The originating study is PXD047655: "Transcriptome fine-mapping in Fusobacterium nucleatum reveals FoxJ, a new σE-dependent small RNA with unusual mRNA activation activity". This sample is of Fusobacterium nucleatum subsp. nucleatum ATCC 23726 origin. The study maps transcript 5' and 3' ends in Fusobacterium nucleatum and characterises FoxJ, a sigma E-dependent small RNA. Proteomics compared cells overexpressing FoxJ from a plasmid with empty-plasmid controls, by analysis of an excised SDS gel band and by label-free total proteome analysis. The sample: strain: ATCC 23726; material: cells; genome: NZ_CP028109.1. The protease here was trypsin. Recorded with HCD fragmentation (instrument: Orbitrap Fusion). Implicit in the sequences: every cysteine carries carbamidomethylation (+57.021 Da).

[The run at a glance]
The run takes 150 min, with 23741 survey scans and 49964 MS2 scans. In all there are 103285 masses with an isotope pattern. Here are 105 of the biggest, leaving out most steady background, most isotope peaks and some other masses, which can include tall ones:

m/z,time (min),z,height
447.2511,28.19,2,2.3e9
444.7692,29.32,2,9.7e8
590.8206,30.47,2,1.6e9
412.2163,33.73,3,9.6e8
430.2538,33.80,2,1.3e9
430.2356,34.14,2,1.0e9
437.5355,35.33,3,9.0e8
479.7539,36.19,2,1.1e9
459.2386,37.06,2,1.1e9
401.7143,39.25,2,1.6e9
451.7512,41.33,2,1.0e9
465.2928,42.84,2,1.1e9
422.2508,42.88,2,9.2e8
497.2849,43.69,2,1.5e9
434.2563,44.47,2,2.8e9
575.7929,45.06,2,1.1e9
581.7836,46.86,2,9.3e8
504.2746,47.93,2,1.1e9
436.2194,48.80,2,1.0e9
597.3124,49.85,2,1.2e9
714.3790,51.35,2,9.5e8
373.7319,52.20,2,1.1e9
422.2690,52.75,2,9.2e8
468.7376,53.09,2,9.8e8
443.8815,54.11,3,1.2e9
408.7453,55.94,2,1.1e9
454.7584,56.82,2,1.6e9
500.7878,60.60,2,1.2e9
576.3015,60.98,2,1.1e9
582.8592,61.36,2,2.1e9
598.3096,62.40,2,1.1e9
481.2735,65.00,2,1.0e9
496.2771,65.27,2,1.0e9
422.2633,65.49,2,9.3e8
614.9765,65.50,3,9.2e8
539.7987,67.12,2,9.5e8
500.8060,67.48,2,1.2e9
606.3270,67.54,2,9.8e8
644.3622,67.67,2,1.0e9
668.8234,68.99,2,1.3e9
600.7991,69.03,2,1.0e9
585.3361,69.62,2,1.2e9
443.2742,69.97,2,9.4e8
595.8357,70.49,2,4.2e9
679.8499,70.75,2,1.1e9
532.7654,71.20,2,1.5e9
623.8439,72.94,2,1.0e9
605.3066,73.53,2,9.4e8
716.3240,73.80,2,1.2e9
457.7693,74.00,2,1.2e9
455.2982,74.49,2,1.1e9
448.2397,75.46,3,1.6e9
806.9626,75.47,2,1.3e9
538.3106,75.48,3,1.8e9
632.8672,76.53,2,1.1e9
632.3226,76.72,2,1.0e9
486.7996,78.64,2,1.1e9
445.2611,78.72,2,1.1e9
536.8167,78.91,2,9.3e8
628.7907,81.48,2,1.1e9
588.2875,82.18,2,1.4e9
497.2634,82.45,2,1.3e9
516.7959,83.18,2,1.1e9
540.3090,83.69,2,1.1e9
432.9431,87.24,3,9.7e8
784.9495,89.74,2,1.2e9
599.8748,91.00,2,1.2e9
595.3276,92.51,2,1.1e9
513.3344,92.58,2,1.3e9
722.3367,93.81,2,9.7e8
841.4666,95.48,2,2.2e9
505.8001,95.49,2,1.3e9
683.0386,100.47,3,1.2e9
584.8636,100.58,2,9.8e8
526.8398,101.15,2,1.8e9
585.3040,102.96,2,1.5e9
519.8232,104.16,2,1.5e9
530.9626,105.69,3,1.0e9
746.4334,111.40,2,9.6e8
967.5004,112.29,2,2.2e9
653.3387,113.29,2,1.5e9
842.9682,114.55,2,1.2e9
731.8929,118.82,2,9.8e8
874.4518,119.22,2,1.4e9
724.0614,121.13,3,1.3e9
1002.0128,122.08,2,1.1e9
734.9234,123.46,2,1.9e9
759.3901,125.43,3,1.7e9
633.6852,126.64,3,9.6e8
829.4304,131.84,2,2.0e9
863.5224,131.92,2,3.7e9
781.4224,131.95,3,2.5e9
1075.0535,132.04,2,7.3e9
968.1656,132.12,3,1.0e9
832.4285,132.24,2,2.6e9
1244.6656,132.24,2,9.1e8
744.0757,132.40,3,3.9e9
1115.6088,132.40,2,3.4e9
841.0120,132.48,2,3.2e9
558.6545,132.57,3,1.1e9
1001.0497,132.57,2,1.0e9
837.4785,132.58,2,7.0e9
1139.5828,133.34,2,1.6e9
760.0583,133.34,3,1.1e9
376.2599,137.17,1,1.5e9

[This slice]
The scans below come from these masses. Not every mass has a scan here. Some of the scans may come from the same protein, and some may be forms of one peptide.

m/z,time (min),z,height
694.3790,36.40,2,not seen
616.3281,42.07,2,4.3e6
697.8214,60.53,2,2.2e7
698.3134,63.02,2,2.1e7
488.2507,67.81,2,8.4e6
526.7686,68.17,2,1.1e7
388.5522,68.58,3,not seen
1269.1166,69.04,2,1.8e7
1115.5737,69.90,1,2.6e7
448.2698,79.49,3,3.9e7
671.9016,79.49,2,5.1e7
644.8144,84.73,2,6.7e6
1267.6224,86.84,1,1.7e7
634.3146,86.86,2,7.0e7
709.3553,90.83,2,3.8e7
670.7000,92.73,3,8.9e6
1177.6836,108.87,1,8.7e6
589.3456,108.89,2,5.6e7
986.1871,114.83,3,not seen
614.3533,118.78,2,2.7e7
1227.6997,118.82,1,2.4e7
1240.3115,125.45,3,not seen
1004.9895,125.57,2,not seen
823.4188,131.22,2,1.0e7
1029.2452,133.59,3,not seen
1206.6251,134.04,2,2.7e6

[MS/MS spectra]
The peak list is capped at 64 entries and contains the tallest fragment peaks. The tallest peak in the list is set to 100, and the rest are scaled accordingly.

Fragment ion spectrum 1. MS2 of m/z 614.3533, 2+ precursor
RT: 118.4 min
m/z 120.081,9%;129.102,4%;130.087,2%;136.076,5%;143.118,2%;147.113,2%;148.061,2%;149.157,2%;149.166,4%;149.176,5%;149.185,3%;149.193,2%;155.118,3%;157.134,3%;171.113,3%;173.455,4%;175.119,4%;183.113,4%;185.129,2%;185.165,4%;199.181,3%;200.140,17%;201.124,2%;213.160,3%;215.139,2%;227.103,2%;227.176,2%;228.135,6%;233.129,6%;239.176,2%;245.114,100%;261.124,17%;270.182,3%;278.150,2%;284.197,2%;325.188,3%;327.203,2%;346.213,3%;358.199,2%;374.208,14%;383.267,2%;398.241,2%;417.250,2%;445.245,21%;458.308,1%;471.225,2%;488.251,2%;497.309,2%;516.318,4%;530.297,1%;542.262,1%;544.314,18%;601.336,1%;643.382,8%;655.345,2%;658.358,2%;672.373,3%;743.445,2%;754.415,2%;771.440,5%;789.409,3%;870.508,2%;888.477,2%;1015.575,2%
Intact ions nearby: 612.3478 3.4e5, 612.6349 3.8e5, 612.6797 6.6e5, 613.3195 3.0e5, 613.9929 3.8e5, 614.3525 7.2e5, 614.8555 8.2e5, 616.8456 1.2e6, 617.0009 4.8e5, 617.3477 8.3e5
Matched peaks: 148.06 = y(1) +E | 245.11 = y(2) +P | 358.20 = y(3) +I | 228.14 = b(2) +NL | 325.19 = b(3) +P | 488.25 = b(4) +Y | 601.34 = b(5) +I | 672.37 = b(6) +A | 771.44 = b(7) +V | 870.51 = b(8) +V | 227.10 = y(2)-H2O | 471.23 = b(4)-NH3 | 655.35 = b(6)-NH3 | 754.42 = b(7)-NH3 | 200.14 = a(2) | 743.45 = a(7) | 143.12 = AV-CO internal | 157.13 = IA-CO internal | 171.11 = AV internal | 185.13 = IA internal | 185.17 = VI-CO internal | 213.16 = VI internal | 233.13 = PY-CO internal | 261.12 = PY internal | 270.18 = AVV internal | 284.20 = IAV internal | 374.21 = LPY internal | 383.27 = IAVV internal | 445.25 = PYIA internal | 544.31 = PYIAV internal | 643.38 = PYIAVV internal | 136.08 = imm(Y)
Suggested sequence: NLPYIAVVIPE, 99%

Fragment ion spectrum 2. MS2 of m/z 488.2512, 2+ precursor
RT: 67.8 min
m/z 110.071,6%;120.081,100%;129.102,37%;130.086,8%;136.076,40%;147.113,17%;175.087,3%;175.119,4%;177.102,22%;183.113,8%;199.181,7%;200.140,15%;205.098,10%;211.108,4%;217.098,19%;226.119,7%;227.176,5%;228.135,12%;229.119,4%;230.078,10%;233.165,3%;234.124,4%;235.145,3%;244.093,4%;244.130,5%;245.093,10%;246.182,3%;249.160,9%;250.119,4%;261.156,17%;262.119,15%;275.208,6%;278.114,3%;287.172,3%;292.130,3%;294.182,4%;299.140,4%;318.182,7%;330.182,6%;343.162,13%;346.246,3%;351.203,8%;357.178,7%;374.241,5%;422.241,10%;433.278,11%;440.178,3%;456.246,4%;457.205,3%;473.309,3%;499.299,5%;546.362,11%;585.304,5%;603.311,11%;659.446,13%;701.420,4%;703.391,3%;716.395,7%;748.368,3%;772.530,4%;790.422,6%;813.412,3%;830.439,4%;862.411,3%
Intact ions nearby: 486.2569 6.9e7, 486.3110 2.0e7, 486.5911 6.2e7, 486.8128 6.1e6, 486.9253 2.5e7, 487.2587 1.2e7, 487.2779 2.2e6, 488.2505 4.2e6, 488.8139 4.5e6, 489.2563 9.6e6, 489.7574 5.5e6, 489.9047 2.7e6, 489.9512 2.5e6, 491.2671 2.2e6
Matched peaks: 147.11 = y(1) +K | 294.18 = y(2) +F | 351.20 = y(3) +G | 422.24 = y(4) +A | 585.30 = y(5) +Y | 748.37 = y(6) +Y | 862.41 = y(7) +N | 228.14 = b(2) +IN | 129.10 = y(1)-H2O | 130.09 = y(1)-NH3 | 211.11 = b(2)-NH3 | 200.14 = a(2) | 292.13 = YAG internal | 120.08 = imm(F) | 136.08 = imm(Y)
Suggested sequence: INYYAGFK, 99%

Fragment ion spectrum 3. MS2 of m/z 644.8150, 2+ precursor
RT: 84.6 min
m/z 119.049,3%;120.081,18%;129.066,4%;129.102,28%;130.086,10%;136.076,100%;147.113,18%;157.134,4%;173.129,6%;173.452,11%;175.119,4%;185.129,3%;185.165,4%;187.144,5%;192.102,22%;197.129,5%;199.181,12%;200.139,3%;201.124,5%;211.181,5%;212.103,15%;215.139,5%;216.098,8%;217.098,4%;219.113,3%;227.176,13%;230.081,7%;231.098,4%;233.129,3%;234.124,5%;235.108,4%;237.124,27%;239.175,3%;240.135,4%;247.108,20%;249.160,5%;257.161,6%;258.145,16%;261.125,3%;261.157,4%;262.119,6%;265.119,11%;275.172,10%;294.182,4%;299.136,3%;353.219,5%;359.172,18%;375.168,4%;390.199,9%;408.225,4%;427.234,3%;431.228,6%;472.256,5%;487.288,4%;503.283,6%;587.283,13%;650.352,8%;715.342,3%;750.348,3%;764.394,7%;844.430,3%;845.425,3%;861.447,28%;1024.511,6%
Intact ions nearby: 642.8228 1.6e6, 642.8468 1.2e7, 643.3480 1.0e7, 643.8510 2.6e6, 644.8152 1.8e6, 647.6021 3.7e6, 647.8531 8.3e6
Matched peaks: 147.11 = y(1) +K | 275.17 = y(2) +Q | 390.20 = y(3) +D | 503.28 = y(4) +L | 650.35 = y(5) +F | 764.39 = y(6) +N | 861.45 = y(7) +P | 431.23 = y(7)^2+ | 1024.51 = y(8) +Y | 265.12 = b(2) +YT | 129.10 = y(1)-H2O | 130.09 = y(1)-NH3 | 257.16 = y(2)-H2O | 258.15 = y(2)-NH3 | 247.11 = b(2)-H2O | 237.12 = a(2) | 212.10 = PN internal | 233.13 = YP-CO internal | 234.12 = NF-CO internal | 261.13 = YP internal | 262.12 = NF internal | 359.17 = PNF internal | 375.17 = YPN internal | 472.26 = PNFL internal | 587.28 = PNFLD internal | 715.34 = PNFLDQ internal | 120.08 = imm(F) | 136.08 = imm(Y)
Suggested sequence: YTYPNFLDQK, 99%

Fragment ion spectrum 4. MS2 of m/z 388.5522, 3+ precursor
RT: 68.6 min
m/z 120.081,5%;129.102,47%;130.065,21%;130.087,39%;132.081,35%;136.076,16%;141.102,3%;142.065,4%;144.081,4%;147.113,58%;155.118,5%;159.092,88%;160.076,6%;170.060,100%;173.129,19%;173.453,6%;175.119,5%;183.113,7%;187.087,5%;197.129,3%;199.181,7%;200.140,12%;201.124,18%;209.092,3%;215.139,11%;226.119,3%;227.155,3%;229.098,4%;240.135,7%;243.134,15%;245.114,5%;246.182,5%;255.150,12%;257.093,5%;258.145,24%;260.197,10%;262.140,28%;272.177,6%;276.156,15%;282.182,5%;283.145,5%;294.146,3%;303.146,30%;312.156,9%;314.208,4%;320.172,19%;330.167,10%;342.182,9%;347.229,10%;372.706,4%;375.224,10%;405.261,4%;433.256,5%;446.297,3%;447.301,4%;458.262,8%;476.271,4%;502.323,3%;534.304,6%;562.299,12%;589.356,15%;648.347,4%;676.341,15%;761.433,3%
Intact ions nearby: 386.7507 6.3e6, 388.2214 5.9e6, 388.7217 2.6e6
Matched peaks: 147.11 = y(1) +K | 262.14 = y(2) +D | 375.22 = y(3) +I | 320.17 = b(2) +YR | 433.26 = b(3) +I | 562.30 = b(4) +E | 676.34 = b(5) +N | 129.10 = y(1)-H2O | 130.09 = y(1)-NH3 | 245.11 = y(2)-NH3 | 303.15 = b(2)-NH3 | 405.26 = a(3) | 534.30 = a(4) | 648.35 = a(5) | 136.08 = imm(Y)
Suggested sequence: YRIENLIDK, 99%

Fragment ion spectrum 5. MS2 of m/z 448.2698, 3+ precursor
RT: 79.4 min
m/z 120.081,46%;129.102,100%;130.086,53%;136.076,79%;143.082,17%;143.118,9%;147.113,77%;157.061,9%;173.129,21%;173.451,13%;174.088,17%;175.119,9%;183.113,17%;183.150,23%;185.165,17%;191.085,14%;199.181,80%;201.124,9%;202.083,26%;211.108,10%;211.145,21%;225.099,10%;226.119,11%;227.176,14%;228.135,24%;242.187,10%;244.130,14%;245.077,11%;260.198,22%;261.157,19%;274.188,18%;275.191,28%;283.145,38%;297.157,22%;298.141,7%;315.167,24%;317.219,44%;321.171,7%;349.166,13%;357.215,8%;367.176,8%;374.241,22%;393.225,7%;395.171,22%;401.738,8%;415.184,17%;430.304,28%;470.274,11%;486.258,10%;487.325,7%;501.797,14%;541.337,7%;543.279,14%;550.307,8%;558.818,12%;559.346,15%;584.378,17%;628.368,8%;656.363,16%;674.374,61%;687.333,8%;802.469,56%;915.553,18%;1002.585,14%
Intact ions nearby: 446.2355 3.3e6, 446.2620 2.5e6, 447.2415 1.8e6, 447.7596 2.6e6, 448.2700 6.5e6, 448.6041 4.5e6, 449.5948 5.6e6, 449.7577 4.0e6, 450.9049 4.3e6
Matched peaks: 147.11 = y(1) +K | 260.20 = y(2) +L | 317.22 = y(3) +G | 430.30 = y(4) +I | 559.35 = y(5) +E | 674.37 = y(6) +D | 802.47 = y(7) +K | 401.74 = y(7)^2+ | 915.55 = y(8) +L | 1002.59 = y(9) +S | 501.80 = y(9)^2+ | 558.82 = y(10)^2+ +N | 227.18 = b(2) +LL | 541.34 = b(5) +NSL | 129.10 = y(1)-H2O | 130.09 = y(1)-NH3 | 242.19 = y(2)-H2O | 656.36 = y(6)-H2O | 393.23 = y(7)-NH3^2+ | 550.31 = y(10)-NH3^2+ | 199.18 = a(2) | 297.16 = LNS-H2O internal | 315.17 = LNS internal | 357.22 = LKD internal | 415.18 = DEIG internal | 486.26 = LKDE internal
Suggested sequence: LLNSLKDEIGLK, 99%

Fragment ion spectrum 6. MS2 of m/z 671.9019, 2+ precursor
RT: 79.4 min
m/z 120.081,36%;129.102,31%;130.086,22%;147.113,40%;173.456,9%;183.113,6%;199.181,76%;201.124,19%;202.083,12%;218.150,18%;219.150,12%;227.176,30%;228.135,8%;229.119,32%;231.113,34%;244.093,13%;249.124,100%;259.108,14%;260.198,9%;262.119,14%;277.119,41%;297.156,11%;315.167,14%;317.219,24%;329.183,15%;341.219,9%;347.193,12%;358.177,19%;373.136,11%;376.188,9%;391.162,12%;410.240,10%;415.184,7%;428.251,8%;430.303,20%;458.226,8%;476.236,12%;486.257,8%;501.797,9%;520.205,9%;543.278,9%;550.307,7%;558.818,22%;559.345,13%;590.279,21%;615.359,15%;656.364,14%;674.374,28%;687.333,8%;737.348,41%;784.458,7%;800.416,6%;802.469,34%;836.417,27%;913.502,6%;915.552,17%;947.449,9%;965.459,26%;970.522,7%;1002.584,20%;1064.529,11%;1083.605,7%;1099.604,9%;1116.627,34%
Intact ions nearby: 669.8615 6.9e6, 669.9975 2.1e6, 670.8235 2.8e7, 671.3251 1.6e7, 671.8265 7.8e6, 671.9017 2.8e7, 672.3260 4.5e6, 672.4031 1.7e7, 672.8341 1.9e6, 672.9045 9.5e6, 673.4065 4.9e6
The same neutral mass as scan 5, in a different charge state and at about the same time. Recurring here: that scan's y(4), y(5), y(6), y(7), y(8), y(9), y(9)^2+ and y(10)^2+.
Matched peaks: 147.11 = y(1) +K | 260.20 = y(2) +L | 317.22 = y(3) +G | 430.30 = y(4) +I | 559.35 = y(5) +E | 674.37 = y(6) +D | 802.47 = y(7) +K | 915.55 = y(8) +L | 1002.58 = y(9) +S | 501.80 = y(9)^2+ | 1116.63 = y(10) +N | 558.82 = y(10)^2+ | 615.36 = y(11)^2+ +L | 227.18 = b(2) +LL | 341.22 = b(3) +N | 428.25 = b(4) +S | 784.46 = b(7) +LKD | 913.50 = b(8) +E | 1083.61 = b(10) +IG | 129.10 = y(1)-H2O | 130.09 = y(1)-NH3 | 656.36 = y(6)-H2O | 1099.60 = y(10)-NH3 | 550.31 = y(10)-NH3^2+ | 410.24 = b(4)-H2O | 199.18 = a(2) | 183.11 = SL-H2O internal | 201.12 = SL internal | 202.08 = NS internal | 228.14 = LN internal | 297.16 = LNS-H2O internal | 315.17 = LNS internal | 415.18 = DEIG internal | 486.26 = LKDE internal
Suggested sequence: LLNSLKDEIGLK, 99%
Likely co-fragmented peptide: EFVEVFNEEAK (2+), giving 218.15 = y(2) | 277.12 = b(2) | 347.19 = y(3) | 376.19 = b(3) | 476.24 = y(4) | 590.28 = y(5) | 737.35 = y(6) | 836.42 = y(7) | 965.46 = y(8) | 1064.53 = y(9)

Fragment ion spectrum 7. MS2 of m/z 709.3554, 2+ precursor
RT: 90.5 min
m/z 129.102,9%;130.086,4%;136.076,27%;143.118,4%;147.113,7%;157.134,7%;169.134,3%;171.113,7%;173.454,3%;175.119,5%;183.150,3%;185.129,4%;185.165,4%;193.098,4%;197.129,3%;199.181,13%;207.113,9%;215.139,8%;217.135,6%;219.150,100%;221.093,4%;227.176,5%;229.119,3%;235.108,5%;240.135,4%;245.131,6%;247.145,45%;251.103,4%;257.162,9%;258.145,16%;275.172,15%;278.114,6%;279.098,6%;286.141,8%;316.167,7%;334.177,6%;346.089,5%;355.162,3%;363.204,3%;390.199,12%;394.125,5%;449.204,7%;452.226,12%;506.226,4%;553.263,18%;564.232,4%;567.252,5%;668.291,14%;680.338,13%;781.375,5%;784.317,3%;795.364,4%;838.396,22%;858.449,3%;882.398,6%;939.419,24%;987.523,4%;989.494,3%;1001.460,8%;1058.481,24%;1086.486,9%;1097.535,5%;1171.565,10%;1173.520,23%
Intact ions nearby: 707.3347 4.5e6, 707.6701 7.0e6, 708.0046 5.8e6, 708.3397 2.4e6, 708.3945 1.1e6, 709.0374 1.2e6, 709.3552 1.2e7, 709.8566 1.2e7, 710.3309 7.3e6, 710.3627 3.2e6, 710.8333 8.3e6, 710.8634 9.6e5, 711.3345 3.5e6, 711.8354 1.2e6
Matched peaks: 147.11 = y(1) +K | 275.17 = y(2) +Q | 390.20 = y(3) +D | 553.26 = y(4) +Y | 668.29 = y(5) +D | 781.38 = y(6) +L | 838.40 = y(7) +G | 1001.46 = y(8) +Y | 1058.48 = y(9) +G | 1171.57 = y(10) +I | 247.15 = b(2) +FV | 129.10 = y(1)-H2O | 130.09 = y(1)-NH3 | 257.16 = y(2)-H2O | 258.15 = y(2)-NH3 | 219.15 = a(2) | 143.12 = IG-CO internal | 171.11 = IG internal | 193.10 = GY-CO internal | 221.09 = GY internal | 229.12 = LD internal | 251.10 = DY-CO internal | 278.11 = GYG internal | 279.10 = DY internal | 286.14 = GLD internal | 394.13 = DYD internal | 449.20 = YGLD internal | 136.08 = imm(Y)
Suggested sequence: FVIGYGLDYDQK, 99%
Likely co-fragmented peptide: VFSFGSDLDNYR (2+), giving 175.12 = y(1) | 334.18 = b(3) | 452.23 = y(3) | 567.25 = y(4) | 680.34 = y(5) | 795.36 = y(6) | 882.40 = y(7) | 939.42 = y(8) | 1086.49 = y(9) | 1173.52 = y(10)

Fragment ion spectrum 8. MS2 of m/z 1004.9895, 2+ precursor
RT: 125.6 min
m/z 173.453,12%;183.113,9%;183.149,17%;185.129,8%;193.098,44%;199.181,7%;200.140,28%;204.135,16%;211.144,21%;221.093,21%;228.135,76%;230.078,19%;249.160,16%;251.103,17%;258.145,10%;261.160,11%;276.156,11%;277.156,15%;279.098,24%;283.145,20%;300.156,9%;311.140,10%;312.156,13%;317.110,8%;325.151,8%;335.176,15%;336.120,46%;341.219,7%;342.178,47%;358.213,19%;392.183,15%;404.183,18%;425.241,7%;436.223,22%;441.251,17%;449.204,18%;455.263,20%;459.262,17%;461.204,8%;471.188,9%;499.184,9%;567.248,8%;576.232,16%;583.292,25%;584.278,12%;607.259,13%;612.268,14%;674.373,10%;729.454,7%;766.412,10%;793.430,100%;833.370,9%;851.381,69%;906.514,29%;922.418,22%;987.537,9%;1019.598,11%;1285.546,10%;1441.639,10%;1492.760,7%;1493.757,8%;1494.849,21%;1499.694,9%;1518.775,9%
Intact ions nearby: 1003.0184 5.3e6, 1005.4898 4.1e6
Matched peaks: 276.16 = y(2) +EK | 607.26 = y(5) +TDD | 851.38 = y(7) +PF | 922.42 = y(8) +A | 1285.55 = y(11) +MTM | 1441.64 = y(13) +GV | 228.14 = b(2) +NL | 342.18 = b(3) +N | 455.26 = b(4) +I | 258.15 = y(2)-H2O | 833.37 = y(7)-H2O | 325.15 = b(3)-NH3 | 200.14 = a(2) | 341.22 = LNI internal | 461.20 = PFTD internal | 576.23 = PFTDD internal
Suggested sequence: NLNIIGVMTMAPFTDDEK, 99%

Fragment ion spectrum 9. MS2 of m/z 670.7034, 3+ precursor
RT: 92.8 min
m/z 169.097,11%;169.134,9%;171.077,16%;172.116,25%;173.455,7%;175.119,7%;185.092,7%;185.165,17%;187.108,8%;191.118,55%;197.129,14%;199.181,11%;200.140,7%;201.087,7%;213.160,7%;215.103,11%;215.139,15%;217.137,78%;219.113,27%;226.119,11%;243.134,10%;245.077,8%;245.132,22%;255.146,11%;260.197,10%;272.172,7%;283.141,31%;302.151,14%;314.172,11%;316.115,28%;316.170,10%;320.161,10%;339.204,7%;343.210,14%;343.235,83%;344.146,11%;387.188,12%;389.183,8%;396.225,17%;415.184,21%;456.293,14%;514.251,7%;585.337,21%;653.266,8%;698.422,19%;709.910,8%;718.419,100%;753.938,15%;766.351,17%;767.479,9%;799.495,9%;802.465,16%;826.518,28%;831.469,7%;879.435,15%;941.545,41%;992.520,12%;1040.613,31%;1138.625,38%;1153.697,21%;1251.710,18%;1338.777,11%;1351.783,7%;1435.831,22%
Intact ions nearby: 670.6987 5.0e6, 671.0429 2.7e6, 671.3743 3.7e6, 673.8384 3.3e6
Matched peaks: 175.12 = y(1) +R | 272.17 = y(2) +P | 343.21 = y(3) +A | 456.29 = y(4) +I | 585.34 = y(5) +E | 698.42 = y(6) +I | 826.52 = y(7) +K | 941.55 = y(8) +D | 1040.61 = y(9) +V | 1153.70 = y(10) +L | 1338.78 = y(12) +GQ | 1435.83 = y(13) +P | 718.42 = y(13)^2+ | 753.94 = y(14)^2+ +A | 802.47 = y(15)^2+ +P | 219.11 = b(2) +AF | 320.16 = b(3) +T | 255.15 = y(2)-NH3 | 709.91 = y(13)-NH3^2+ | 302.15 = b(3)-H2O | 389.18 = b(4)-H2O | 191.12 = a(2) | 169.10 = PA internal | 185.09 = SP internal | 185.17 = LV-CO internal | 187.11 = VD-CO internal | 213.16 = LV internal | 215.10 = VD internal | 215.14 = IE-CO internal | 226.12 = APG internal | 243.13 = IE internal | 283.14 = PGQ internal | 314.17 = EIA internal | 396.23 = PGQL internal
Suggested sequence: AFTSPAPGQLVDKIEIAPR, 99%
Likely co-fragmented peptide: MLAEDVVIGGEQSGHIILK (3+), giving 245.13 = b(2) | 260.20 = y(2) | 316.17 = b(3) | 767.48 = y(7) | 1138.63 = y(11) | 1251.71 = y(12)

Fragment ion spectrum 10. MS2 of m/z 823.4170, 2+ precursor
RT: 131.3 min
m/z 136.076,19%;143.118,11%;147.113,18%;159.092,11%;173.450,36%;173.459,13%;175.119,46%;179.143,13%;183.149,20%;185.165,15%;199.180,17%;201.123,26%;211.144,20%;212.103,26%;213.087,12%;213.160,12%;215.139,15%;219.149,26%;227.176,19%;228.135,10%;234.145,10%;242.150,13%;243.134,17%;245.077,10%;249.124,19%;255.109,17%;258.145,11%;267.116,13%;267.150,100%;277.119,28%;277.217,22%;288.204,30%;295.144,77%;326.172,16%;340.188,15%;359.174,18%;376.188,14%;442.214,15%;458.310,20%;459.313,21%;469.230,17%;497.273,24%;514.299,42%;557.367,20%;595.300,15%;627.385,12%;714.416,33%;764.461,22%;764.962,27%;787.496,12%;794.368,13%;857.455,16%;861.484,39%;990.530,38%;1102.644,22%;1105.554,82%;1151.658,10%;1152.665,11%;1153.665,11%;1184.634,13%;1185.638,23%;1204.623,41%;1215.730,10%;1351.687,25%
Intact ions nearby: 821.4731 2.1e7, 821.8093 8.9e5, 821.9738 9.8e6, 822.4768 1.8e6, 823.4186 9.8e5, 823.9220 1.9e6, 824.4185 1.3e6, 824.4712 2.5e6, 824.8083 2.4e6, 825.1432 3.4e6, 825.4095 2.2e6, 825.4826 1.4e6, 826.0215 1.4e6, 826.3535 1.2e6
Matched peaks: 175.12 = y(1) +R | 288.20 = y(2) +L | 514.30 = y(4) +PE | 627.39 = y(5) +L | 714.42 = y(6) +S | 861.48 = y(7) +F | 990.53 = y(8) +E | 1105.55 = y(9) +D | 1204.62 = y(10) +V | 1351.69 = y(11) +F | 295.14 = b(2) +FF | 442.21 = b(3) +F | 497.27 = y(4)-NH3 | 267.15 = a(2) | 183.15 = LP-CO internal | 201.12 = SL internal | 211.14 = LP internal | 215.14 = EL-CO internal | 243.13 = EL internal | 245.08 = DE internal | 249.12 = EF-CO internal | 277.12 = EF internal | 340.19 = LPE internal
Suggested sequence: FFFVDEFSLPELR, 99%

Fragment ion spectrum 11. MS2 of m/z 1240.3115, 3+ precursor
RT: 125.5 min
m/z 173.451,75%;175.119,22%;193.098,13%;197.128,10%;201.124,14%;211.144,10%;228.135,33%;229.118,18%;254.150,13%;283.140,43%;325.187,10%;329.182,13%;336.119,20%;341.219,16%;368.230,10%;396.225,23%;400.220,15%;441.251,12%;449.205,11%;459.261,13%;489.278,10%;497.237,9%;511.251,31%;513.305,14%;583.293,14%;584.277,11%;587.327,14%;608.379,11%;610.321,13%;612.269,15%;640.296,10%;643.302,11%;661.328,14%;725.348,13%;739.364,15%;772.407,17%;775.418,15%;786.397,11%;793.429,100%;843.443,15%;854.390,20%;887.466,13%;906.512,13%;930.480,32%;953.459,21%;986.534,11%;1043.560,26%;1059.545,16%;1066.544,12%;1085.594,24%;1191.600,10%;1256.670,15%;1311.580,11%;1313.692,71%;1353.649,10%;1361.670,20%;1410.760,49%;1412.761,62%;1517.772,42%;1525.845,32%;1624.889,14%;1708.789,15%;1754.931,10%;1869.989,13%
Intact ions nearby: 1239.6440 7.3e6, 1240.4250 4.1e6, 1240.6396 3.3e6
Matched peaks: 175.12 = y(1) +R | 887.47 = y(7) | 986.53 = y(8) +V | 1085.59 = y(9) +V | 1313.69 = y(11) +ID | 1410.76 = y(12) +P | 1754.93 = y(15) +MNV | 400.22 = b(4) | 513.31 = b(5) +L | 643.30 = y(5)-NH3 | 254.15 = b(3)-H2O | 608.38 = b(6)-H2O
Suggested sequence: ATVQLLVDGVPANMLDTSHMNVPIDVVNINEIER as its M+2 isotope, 45%; ATVQLLVDGVPAN[Deamidated]MLDTSHMNVPIDVVNINEIER as its M+1 isotope, 35%; ATVQLLVDGVPANMLDTSHMN[Deamidated]VPIDVVNINEIER as its M+1 isotope, 5%

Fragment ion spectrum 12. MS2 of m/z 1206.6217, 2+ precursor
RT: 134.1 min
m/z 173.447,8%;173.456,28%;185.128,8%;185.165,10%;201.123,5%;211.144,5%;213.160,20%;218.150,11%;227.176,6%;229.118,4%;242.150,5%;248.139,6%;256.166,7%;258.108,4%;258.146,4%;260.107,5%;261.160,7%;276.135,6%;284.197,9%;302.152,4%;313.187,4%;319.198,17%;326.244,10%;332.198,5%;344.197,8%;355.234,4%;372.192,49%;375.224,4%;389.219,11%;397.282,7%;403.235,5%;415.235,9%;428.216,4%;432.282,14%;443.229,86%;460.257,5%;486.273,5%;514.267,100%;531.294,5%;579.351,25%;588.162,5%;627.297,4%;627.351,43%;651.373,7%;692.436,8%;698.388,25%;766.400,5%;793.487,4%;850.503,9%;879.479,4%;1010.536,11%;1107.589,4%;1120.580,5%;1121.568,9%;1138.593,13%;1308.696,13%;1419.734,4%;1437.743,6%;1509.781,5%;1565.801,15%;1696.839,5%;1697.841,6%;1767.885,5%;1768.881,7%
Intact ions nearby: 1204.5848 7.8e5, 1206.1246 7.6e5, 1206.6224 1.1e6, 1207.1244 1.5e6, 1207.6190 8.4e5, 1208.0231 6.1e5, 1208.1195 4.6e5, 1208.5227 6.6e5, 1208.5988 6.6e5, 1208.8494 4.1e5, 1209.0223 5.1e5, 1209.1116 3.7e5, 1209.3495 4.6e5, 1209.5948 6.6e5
Matched peaks: no assignments
Suggested sequence: no confident match
A peptide near this m/z would explain some peaks: QFLAALAMGAEGIQCGTIFLTAK (2+), giving 218.15 = y(2) | 276.14 = b(2) | 319.20 = y(3) | 389.22 = b(3) | 432.28 = y(4) | 460.26 = b(4) | 531.29 = b(5) | 579.35 = y(5) | 692.44 = y(6) | 793.49 = y(7) | 850.50 = y(8) | 1010.54 = y(9) | 1138.59 = y(10) | 1308.70 = y(12) | 1437.74 = y(13) | 1565.80 = y(15) | 1696.84 = y(16) | 1767.89 = y(17)

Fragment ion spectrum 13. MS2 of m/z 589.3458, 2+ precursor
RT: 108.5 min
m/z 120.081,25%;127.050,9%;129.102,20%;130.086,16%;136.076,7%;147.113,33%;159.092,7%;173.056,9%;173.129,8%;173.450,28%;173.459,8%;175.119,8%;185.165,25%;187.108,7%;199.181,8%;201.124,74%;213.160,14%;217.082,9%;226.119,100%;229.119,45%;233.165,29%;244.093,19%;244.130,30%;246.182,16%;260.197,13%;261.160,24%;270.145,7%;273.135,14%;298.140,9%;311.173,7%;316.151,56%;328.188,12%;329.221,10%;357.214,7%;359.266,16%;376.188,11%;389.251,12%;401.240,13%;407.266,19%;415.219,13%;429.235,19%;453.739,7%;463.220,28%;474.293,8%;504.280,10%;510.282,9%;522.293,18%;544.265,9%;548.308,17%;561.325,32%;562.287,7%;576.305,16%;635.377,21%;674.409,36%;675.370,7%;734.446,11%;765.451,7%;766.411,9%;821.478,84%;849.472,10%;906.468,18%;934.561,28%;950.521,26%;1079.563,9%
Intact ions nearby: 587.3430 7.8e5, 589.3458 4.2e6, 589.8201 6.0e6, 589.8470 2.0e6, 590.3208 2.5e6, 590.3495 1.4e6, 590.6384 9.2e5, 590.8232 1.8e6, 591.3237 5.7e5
Matched peaks: 147.11 = y(1) +K | 246.18 = y(2) +V | 359.27 = y(3) +L | 474.29 = y(4) +D | 561.33 = y(5) +S | 674.41 = y(6) +L | 821.48 = y(7) +F | 934.56 = y(8) +I | 244.13 = b(3) +GSV | 357.21 = b(4) +I | 504.28 = b(5) +F | 129.10 = y(1)-H2O | 130.09 = y(1)-NH3 | 127.05 = b(2)-H2O | 226.12 = b(3)-H2O | 329.22 = a(4) | 298.14 = LSD-H2O internal | 316.15 = LSD internal | 328.19 = DLV internal | 415.22 = SDLV internal | 429.24 = LSDL internal | 463.22 = FLSD internal | 120.08 = imm(F)
Suggested sequence: GSVIFLSDLVK, 99%
Likely co-fragmented peptide: VETDVLDFLK (2+), giving 229.12 = b(2) | 260.20 = y(2) | 407.27 = y(3) | 522.29 = y(4) | 544.27 = b(5) | 635.38 = y(5) | 734.45 = y(6) | 849.47 = y(7) | 950.52 = y(8) | 1079.56 = y(9)

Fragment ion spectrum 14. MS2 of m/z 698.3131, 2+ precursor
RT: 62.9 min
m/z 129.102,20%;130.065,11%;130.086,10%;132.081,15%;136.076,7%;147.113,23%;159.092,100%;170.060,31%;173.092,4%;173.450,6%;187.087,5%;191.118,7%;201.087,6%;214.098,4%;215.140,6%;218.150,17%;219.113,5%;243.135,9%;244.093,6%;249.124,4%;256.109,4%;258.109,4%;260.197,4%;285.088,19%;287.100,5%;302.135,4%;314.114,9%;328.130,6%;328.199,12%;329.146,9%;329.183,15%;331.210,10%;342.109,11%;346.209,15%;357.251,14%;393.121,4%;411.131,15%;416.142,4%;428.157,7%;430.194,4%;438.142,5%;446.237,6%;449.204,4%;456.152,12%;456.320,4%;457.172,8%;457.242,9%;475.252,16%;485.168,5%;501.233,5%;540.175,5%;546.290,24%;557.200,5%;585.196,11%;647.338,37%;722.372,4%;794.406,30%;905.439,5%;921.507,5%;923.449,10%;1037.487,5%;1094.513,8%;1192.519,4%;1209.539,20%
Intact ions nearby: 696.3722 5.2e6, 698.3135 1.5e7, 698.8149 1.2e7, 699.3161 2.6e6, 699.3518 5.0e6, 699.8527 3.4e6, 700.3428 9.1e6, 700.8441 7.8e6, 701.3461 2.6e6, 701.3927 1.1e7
Matched peaks: 147.11 = y(1) +K | 218.15 = y(2) +A | 346.21 = y(3) +Q | 475.25 = y(4) +E | 546.29 = y(5) +A | 647.34 = y(6) +T | 794.41 = y(7) +F | 923.45 = y(8) +E | 1037.49 = y(9) +N | 1094.51 = y(10) +G | 1209.54 = y(11) +N[Deamidated] | 129.10 = y(1)-H2O | 130.09 = y(1)-NH3 | 328.20 = y(3)-H2O | 329.18 = y(3)-NH3 | 457.24 = y(4)-H2O | 905.44 = y(8)-H2O | 1192.52 = y(11)-NH3 | 285.09 = b(2)-NH3 | 342.11 = b(3)-NH3 | 456.15 = b(4)-NH3 | 585.20 = b(5)-NH3 | 173.09 = TA internal | 201.09 = AE internal | 244.09 = NE internal | 249.12 = FT internal | 258.11 = EQ internal | 287.10 = N[Deamidated]GN internal | 302.14 = TAE internal | 329.15 = AEQ internal | 416.14 = N[Deamidated]GNE internal | 430.19 = TAEQ internal | 449.20 = EFTA internal | 159.09 = imm(W)
Suggested sequence: WN[Deamidated]GNEFTAEQAK, 99%

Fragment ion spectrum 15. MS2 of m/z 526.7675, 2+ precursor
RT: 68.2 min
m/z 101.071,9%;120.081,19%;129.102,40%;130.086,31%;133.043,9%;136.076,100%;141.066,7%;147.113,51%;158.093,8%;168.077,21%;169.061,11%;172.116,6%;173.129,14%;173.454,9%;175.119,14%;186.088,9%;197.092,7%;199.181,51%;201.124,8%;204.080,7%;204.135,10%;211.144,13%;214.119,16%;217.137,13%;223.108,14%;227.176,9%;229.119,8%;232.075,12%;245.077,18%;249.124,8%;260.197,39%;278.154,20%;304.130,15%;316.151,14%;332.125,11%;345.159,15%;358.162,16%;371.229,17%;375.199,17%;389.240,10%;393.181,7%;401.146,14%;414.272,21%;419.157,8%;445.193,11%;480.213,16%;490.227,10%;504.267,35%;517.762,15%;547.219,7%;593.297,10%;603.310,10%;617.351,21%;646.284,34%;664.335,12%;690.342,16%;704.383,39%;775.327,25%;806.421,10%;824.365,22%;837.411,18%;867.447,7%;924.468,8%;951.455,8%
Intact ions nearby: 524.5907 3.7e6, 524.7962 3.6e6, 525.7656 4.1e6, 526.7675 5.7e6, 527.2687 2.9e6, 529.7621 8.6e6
Matched peaks: 147.11 = y(1) +K | 260.20 = y(2) +L | 389.24 = y(3) +E | 504.27 = y(4) +D | 617.35 = y(5) +L | 704.38 = y(6) +S | 867.45 = y(7) +Y | 924.47 = y(8) +G | 186.09 = b(2) +QG | 129.10 = y(1)-H2O | 130.09 = y(1)-NH3 | 371.23 = y(3)-H2O | 168.08 = b(2)-H2O | 169.06 = b(2)-NH3 | 332.13 = b(3)-NH3 | 419.16 = b(4)-NH3 | 646.28 = b(6)-H2O | 775.33 = b(7)-H2O | 101.07 = a(1) | 158.09 = a(2) | 517.76 = precursor-H2O^2+ | 173.13 = SL-CO internal | 201.12 = SL internal | 229.12 = LD internal | 245.08 = DE internal | 316.15 = SLD internal | 358.16 = LDE internal | 445.19 = SLDE internal | 136.08 = imm(Y)
Suggested sequence: QGYSLDELK, 99%
Likely co-fragmented peptide: IICALSDMK (2+), giving 227.18 = b(2) | 278.15 = y(2) | 393.18 = y(3) | 480.21 = y(4) | 593.30 = y(5) | 664.34 = y(6) | 824.37 = y(7)

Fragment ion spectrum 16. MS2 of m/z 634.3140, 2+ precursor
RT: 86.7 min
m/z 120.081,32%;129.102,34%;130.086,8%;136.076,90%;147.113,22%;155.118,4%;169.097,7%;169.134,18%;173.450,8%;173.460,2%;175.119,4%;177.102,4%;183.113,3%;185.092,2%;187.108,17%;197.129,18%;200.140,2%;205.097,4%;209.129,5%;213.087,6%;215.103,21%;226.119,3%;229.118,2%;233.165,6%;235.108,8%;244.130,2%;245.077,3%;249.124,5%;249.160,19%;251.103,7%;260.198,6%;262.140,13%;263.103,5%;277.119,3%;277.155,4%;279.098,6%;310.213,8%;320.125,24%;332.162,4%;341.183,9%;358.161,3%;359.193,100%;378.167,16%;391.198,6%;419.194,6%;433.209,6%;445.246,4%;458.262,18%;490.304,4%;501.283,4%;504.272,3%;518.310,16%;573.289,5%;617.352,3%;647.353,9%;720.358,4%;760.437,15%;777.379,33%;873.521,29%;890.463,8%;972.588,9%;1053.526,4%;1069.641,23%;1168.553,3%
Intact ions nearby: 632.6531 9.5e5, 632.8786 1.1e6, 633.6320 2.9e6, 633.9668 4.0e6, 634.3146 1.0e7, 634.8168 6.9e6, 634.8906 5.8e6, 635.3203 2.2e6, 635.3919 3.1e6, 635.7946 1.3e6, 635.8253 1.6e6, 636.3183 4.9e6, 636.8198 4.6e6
Matched peaks: 147.11 = y(1) +K | 262.14 = y(2) +D | 359.19 = y(3) +P | 458.26 = y(4) +V | 573.29 = y(5) +D | 720.36 = y(6) +F | 777.38 = y(7) +G | 890.46 = y(8) +I | 1053.53 = y(9) +Y | 1168.55 = y(10) +D | 215.10 = b(2) +VD | 378.17 = b(3) +Y | 129.10 = y(1)-H2O | 130.09 = y(1)-NH3 | 244.13 = y(2)-H2O | 341.18 = y(3)-H2O | 187.11 = a(2) | 169.13 = VP-CO internal | 177.10 = GF-CO internal | 185.09 = PD-CO internal | 197.13 = VP internal | 205.10 = GF internal | 213.09 = PD internal | 235.11 = FD-CO internal | 249.16 = YI-CO internal | 251.10 = DY-CO internal | 263.10 = FD internal | 277.16 = YI internal | 279.10 = DY internal | 320.13 = GFD internal | 419.19 = GFDV internal | 433.21 = IGFD internal | 120.08 = imm(F) | 136.08 = imm(Y)
Suggested sequence: VDYIGFDVPDK, 99%

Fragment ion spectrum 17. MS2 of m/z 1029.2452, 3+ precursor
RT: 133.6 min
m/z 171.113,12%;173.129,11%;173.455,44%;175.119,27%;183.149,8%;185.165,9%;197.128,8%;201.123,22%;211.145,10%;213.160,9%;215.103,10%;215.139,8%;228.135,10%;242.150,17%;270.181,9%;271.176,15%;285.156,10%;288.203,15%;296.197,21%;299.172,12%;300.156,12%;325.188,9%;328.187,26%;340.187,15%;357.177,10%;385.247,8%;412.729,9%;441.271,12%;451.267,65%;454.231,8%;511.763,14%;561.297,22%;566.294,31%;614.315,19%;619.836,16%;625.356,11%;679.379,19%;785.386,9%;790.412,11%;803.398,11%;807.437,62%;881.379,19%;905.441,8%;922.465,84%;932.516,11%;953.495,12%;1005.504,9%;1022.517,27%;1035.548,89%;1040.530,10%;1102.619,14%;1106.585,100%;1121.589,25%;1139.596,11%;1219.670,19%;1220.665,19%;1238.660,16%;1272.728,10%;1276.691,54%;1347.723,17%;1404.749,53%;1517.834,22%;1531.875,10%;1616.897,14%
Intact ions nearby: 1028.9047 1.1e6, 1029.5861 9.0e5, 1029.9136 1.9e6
Matched peaks: no assignments
Suggested sequence: unknown

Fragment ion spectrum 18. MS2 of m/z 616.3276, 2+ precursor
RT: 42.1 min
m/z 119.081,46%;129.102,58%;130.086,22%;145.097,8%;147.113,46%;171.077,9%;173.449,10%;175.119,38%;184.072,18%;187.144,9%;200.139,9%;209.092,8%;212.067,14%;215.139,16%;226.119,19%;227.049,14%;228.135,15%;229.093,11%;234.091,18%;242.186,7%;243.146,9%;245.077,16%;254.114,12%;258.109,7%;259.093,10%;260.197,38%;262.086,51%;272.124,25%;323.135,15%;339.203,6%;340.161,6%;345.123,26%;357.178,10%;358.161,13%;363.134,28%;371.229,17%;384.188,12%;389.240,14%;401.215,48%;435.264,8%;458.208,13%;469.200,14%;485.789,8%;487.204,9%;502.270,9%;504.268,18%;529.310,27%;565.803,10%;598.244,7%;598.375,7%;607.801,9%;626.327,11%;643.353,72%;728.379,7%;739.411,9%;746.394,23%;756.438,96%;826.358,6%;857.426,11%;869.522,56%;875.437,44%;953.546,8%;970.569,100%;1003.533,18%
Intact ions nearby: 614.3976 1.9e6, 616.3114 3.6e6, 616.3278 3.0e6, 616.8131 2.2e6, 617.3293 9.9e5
Matched peaks: 175.12 = y(1) +R | 401.22 = y(3) +PE | 529.31 = y(4) +K | 643.35 = y(5) +N | 756.44 = y(6) +L | 869.52 = y(7) +L | 435.26 = y(7)^2+ | 970.57 = y(8) +T | 485.79 = y(8)^2+ | 565.80 = y(9)^2+ +C | 262.09 = b(2) +TC | 363.13 = b(3) +T | 384.19 = y(3)-NH3 | 626.33 = y(5)-NH3 | 739.41 = y(6)-NH3 | 953.55 = y(8)-NH3 | 345.12 = b(3)-H2O | 458.21 = b(4)-H2O | 234.09 = a(2) | 187.14 = TL-CO internal | 200.14 = LN-CO internal | 215.14 = TL internal | 228.14 = LN internal | 243.15 = NK internal
Suggested sequence: TCTLLNKPER, 99%
Likely co-fragmented peptide: NNKEEIDELK (2+), giving 147.11 = y(1) | 229.09 = b(2) | 260.20 = y(2) | 389.24 = y(3) | 504.27 = y(4) | 746.39 = y(6) | 875.44 = y(7) | 1003.53 = y(8)

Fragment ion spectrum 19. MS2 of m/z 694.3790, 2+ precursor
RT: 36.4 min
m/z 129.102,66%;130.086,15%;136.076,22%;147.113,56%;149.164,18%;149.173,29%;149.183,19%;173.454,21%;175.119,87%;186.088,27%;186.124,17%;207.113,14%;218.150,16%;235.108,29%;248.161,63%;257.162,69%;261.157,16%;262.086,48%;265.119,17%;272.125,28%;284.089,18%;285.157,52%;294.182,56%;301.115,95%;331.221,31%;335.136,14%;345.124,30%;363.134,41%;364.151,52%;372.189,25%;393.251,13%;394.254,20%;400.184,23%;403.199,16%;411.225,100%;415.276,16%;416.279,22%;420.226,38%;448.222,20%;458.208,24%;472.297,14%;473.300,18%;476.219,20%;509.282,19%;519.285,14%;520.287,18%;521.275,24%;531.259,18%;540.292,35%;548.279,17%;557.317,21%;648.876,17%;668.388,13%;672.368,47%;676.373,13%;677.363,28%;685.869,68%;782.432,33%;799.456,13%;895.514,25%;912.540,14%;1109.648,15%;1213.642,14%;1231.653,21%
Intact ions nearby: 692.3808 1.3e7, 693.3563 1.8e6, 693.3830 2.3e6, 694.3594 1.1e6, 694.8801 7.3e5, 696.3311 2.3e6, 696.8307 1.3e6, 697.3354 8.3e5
Relative to scan 18, the neutral mass is about 156.10 Da heavier. The peaks in common include that scan's b(2), b(3) and y(1). Shifted by that mass: that scan's y(3) to 557.32 (y(4) here), y(5) to 799.46 (y(6) here), y(6) to 912.54 (y(7) here).
Matched peaks: 175.12 = y(1) +R | 331.22 = y(2) +R | 557.32 = y(4) +PE | 799.46 = y(6) +NK | 912.54 = y(7) +L | 262.09 = b(2) +TC | 363.13 = b(3) +T | 476.22 = b(4) +L | 1213.64 = b(10) | 540.29 = y(4)-NH3 | 668.39 = y(5)-NH3 | 782.43 = y(6)-NH3 | 895.51 = y(7)-NH3 | 1109.65 = y(9)-NH3 | 345.12 = b(3)-H2O | 458.21 = b(4)-H2O | 335.14 = a(3) | 448.22 = a(4) | 685.87 = precursor-NH3^2+
Suggested sequence: TCTLLNKPERR, 99%

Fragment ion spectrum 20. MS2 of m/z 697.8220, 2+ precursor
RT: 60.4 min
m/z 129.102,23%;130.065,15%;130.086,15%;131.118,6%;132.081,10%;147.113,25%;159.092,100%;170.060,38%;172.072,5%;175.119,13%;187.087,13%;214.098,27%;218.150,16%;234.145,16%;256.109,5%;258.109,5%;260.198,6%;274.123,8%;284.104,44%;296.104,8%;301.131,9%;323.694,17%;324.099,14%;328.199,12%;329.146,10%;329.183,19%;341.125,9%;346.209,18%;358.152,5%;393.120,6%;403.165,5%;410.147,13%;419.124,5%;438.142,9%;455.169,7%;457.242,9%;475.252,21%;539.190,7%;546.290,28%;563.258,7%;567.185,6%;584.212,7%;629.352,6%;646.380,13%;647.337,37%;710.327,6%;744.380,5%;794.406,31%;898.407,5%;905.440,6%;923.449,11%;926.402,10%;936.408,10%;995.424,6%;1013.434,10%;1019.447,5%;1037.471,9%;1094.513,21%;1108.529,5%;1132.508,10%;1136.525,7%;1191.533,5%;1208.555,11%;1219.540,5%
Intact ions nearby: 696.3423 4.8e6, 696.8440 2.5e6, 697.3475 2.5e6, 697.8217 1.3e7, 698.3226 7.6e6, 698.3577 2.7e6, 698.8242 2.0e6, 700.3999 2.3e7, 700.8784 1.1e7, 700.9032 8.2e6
Compared with scan 14, the neutral mass is about 0.98 Da lighter. The peaks in common include that scan's y(2), y(3), y(4), y(5), y(6), y(7), y(8) and y(10). Shifted by that mass: that scan's y(11) to 1208.56.
Matched peaks: 147.11 = y(1) +K | 218.15 = y(2) +A | 346.21 = y(3) +Q | 475.25 = y(4) +E | 546.29 = y(5) +A | 647.34 = y(6) +T | 794.41 = y(7) +F | 923.45 = y(8) +E | 1094.51 = y(10) +GN | 1208.56 = y(11) +N | 301.13 = b(2) +WN | 358.15 = b(3) +G | 129.10 = y(1)-H2O | 130.09 = y(1)-NH3 | 328.20 = y(3)-H2O | 329.18 = y(3)-NH3 | 457.24 = y(4)-H2O | 905.44 = y(8)-H2O | 1191.53 = y(11)-NH3 | 284.10 = b(2)-NH3 | 341.13 = b(3)-NH3 | 455.17 = b(4)-NH3 | 584.21 = b(5)-NH3 | 172.07 = NG internal | 258.11 = EQ internal | 329.15 = AEQ internal | 159.09 = imm(W)
Suggested sequence: WNGNEFTAEQAK, 99%
Likely co-fragmented peptide: RNYEFSESFSK (2+), giving 234.15 = y(2) | 563.26 = b(4) | 710.33 = b(5) | 926.40 = b(7) | 1013.43 = b(8)

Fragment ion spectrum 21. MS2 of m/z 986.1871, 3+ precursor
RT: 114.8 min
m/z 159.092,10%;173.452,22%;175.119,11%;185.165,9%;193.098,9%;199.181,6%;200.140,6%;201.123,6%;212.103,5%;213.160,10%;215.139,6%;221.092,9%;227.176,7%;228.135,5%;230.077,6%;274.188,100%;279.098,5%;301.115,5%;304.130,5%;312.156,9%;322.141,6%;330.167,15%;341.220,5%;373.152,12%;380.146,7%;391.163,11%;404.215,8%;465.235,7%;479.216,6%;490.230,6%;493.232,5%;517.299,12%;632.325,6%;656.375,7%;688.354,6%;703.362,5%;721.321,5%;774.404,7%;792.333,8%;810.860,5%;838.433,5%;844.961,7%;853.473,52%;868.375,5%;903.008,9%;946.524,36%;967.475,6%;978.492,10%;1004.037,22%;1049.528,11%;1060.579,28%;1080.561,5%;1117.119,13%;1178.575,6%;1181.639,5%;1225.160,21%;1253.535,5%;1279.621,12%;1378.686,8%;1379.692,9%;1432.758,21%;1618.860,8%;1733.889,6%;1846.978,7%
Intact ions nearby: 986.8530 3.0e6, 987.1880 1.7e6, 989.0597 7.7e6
Matched peaks: 175.12 = y(1) +R | 274.19 = y(2) +V | 656.38 = y(6) | 853.47 = y(16)^2+ | 903.01 = y(17)^2+ +V | 946.52 = y(18)^2+ +S | 1004.04 = y(19)^2+ +D | 1060.58 = y(20)^2+ +L | 1117.12 = y(21)^2+ +I | 1181.64 = y(22)^2+ +E | 1225.16 = y(23)^2+ +S | 221.09 = b(2) +GY | 322.14 = b(3) +T | 844.96 = y(16)-NH3^2+ | 304.13 = b(3)-H2O | 391.16 = b(4)-H2O | 490.23 = b(5)-H2O | 193.10 = a(2) | 199.18 = IL-CO internal | 200.14 = VQ-CO internal | 227.18 = IL internal | 228.14 = VQ internal | 312.16 = SEI-H2O internal | 330.17 = SEI internal
Suggested sequence: GYTSVSEILDSVPGVNVQEGLRPAVDVR, 90%

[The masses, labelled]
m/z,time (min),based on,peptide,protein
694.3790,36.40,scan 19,TCTLLNKPERR,hpt
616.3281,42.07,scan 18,TCTLLNKPER,hpt
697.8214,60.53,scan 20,WNGNEFTAEQAK,gltX
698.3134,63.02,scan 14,WN[Deamidated]GNEFTAEQAK,gltX
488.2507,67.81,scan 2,INYYAGFK,TonB-dependent receptor (D5RDW4)
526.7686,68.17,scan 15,QGYSLDELK,Pyridoxal phosphate homeostasis protein (A0A133P6A6)
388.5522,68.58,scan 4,YRIENLIDK,hpt
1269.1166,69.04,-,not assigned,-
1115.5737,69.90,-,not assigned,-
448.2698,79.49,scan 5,LLNSLKDEIGLK,gltX
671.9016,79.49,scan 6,LLNSLKDEIGLK,gltX
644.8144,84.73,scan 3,YTYPNFLDQK,TonB-dependent receptor (D5RDW4)
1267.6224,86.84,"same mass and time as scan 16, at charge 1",VDYIGFDVPDK,hpt
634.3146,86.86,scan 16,VDYIGFDVPDK,hpt
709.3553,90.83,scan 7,FVIGYGLDYDQK,hpt
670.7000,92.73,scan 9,AFTSPAPGQLVDKIEIAPR,TonB-dependent receptor (D5RDW4)
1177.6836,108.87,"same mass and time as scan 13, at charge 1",GSVIFLSDLVK,hpt
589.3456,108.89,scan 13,GSVIFLSDLVK,hpt
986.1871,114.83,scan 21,GYTSVSEILDSVPGVNVQEGLRPAVDVR,TonB-dependent receptor (D5RDW4)
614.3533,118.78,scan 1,NLPYIAVVIPE,hpt
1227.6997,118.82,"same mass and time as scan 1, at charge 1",NLPYIAVVIPE,hpt
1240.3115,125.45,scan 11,ATVQLLVDGVPANMLDTSHMNVPIDVVNINEIER as its M+2 isotope (uncertain),TonB-dependent receptor (D5RDW4)
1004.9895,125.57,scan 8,NLNIIGVMTMAPFTDDEK,Pyridoxal phosphate homeostasis protein (A0A133P6A6)
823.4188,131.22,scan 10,FFFVDEFSLPELR,gltX
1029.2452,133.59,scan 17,not assigned,-
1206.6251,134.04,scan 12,not assigned,-

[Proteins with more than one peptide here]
- Scans 1, 4, 7, 13, 16, 18 and 19: 7 peptides of Hypoxanthine phosphoribosyltransferase (hpt, D5RFY7). These scans cover residues 3-11, 42-52, 124-134, 140-162 and 165-175 of its 175 residues.
- Scans 2, 3, 9, 11 and 21: 5 peptides of TonB-dependent receptor (HMPREF0397_1399, D5RDW4). These scans cover residues 62-89, 98-131, 242-251, 495-513 and 714-721 of its 724 residues.
- Scans 5, 6, 10, 14 and 20: 3 peptides of Glutamate--tRNA ligase (gltX, Q8RDZ8). These scans cover residues 389-401, 415-426 and 438-449 of its 510 residues.
- Scans 8 and 15: 2 peptides of Pyridoxal phosphate homeostasis protein (HMPREF3221_00654, A0A133P6A6). These scans cover residues 132-140 and 151-168 of its 223 residues.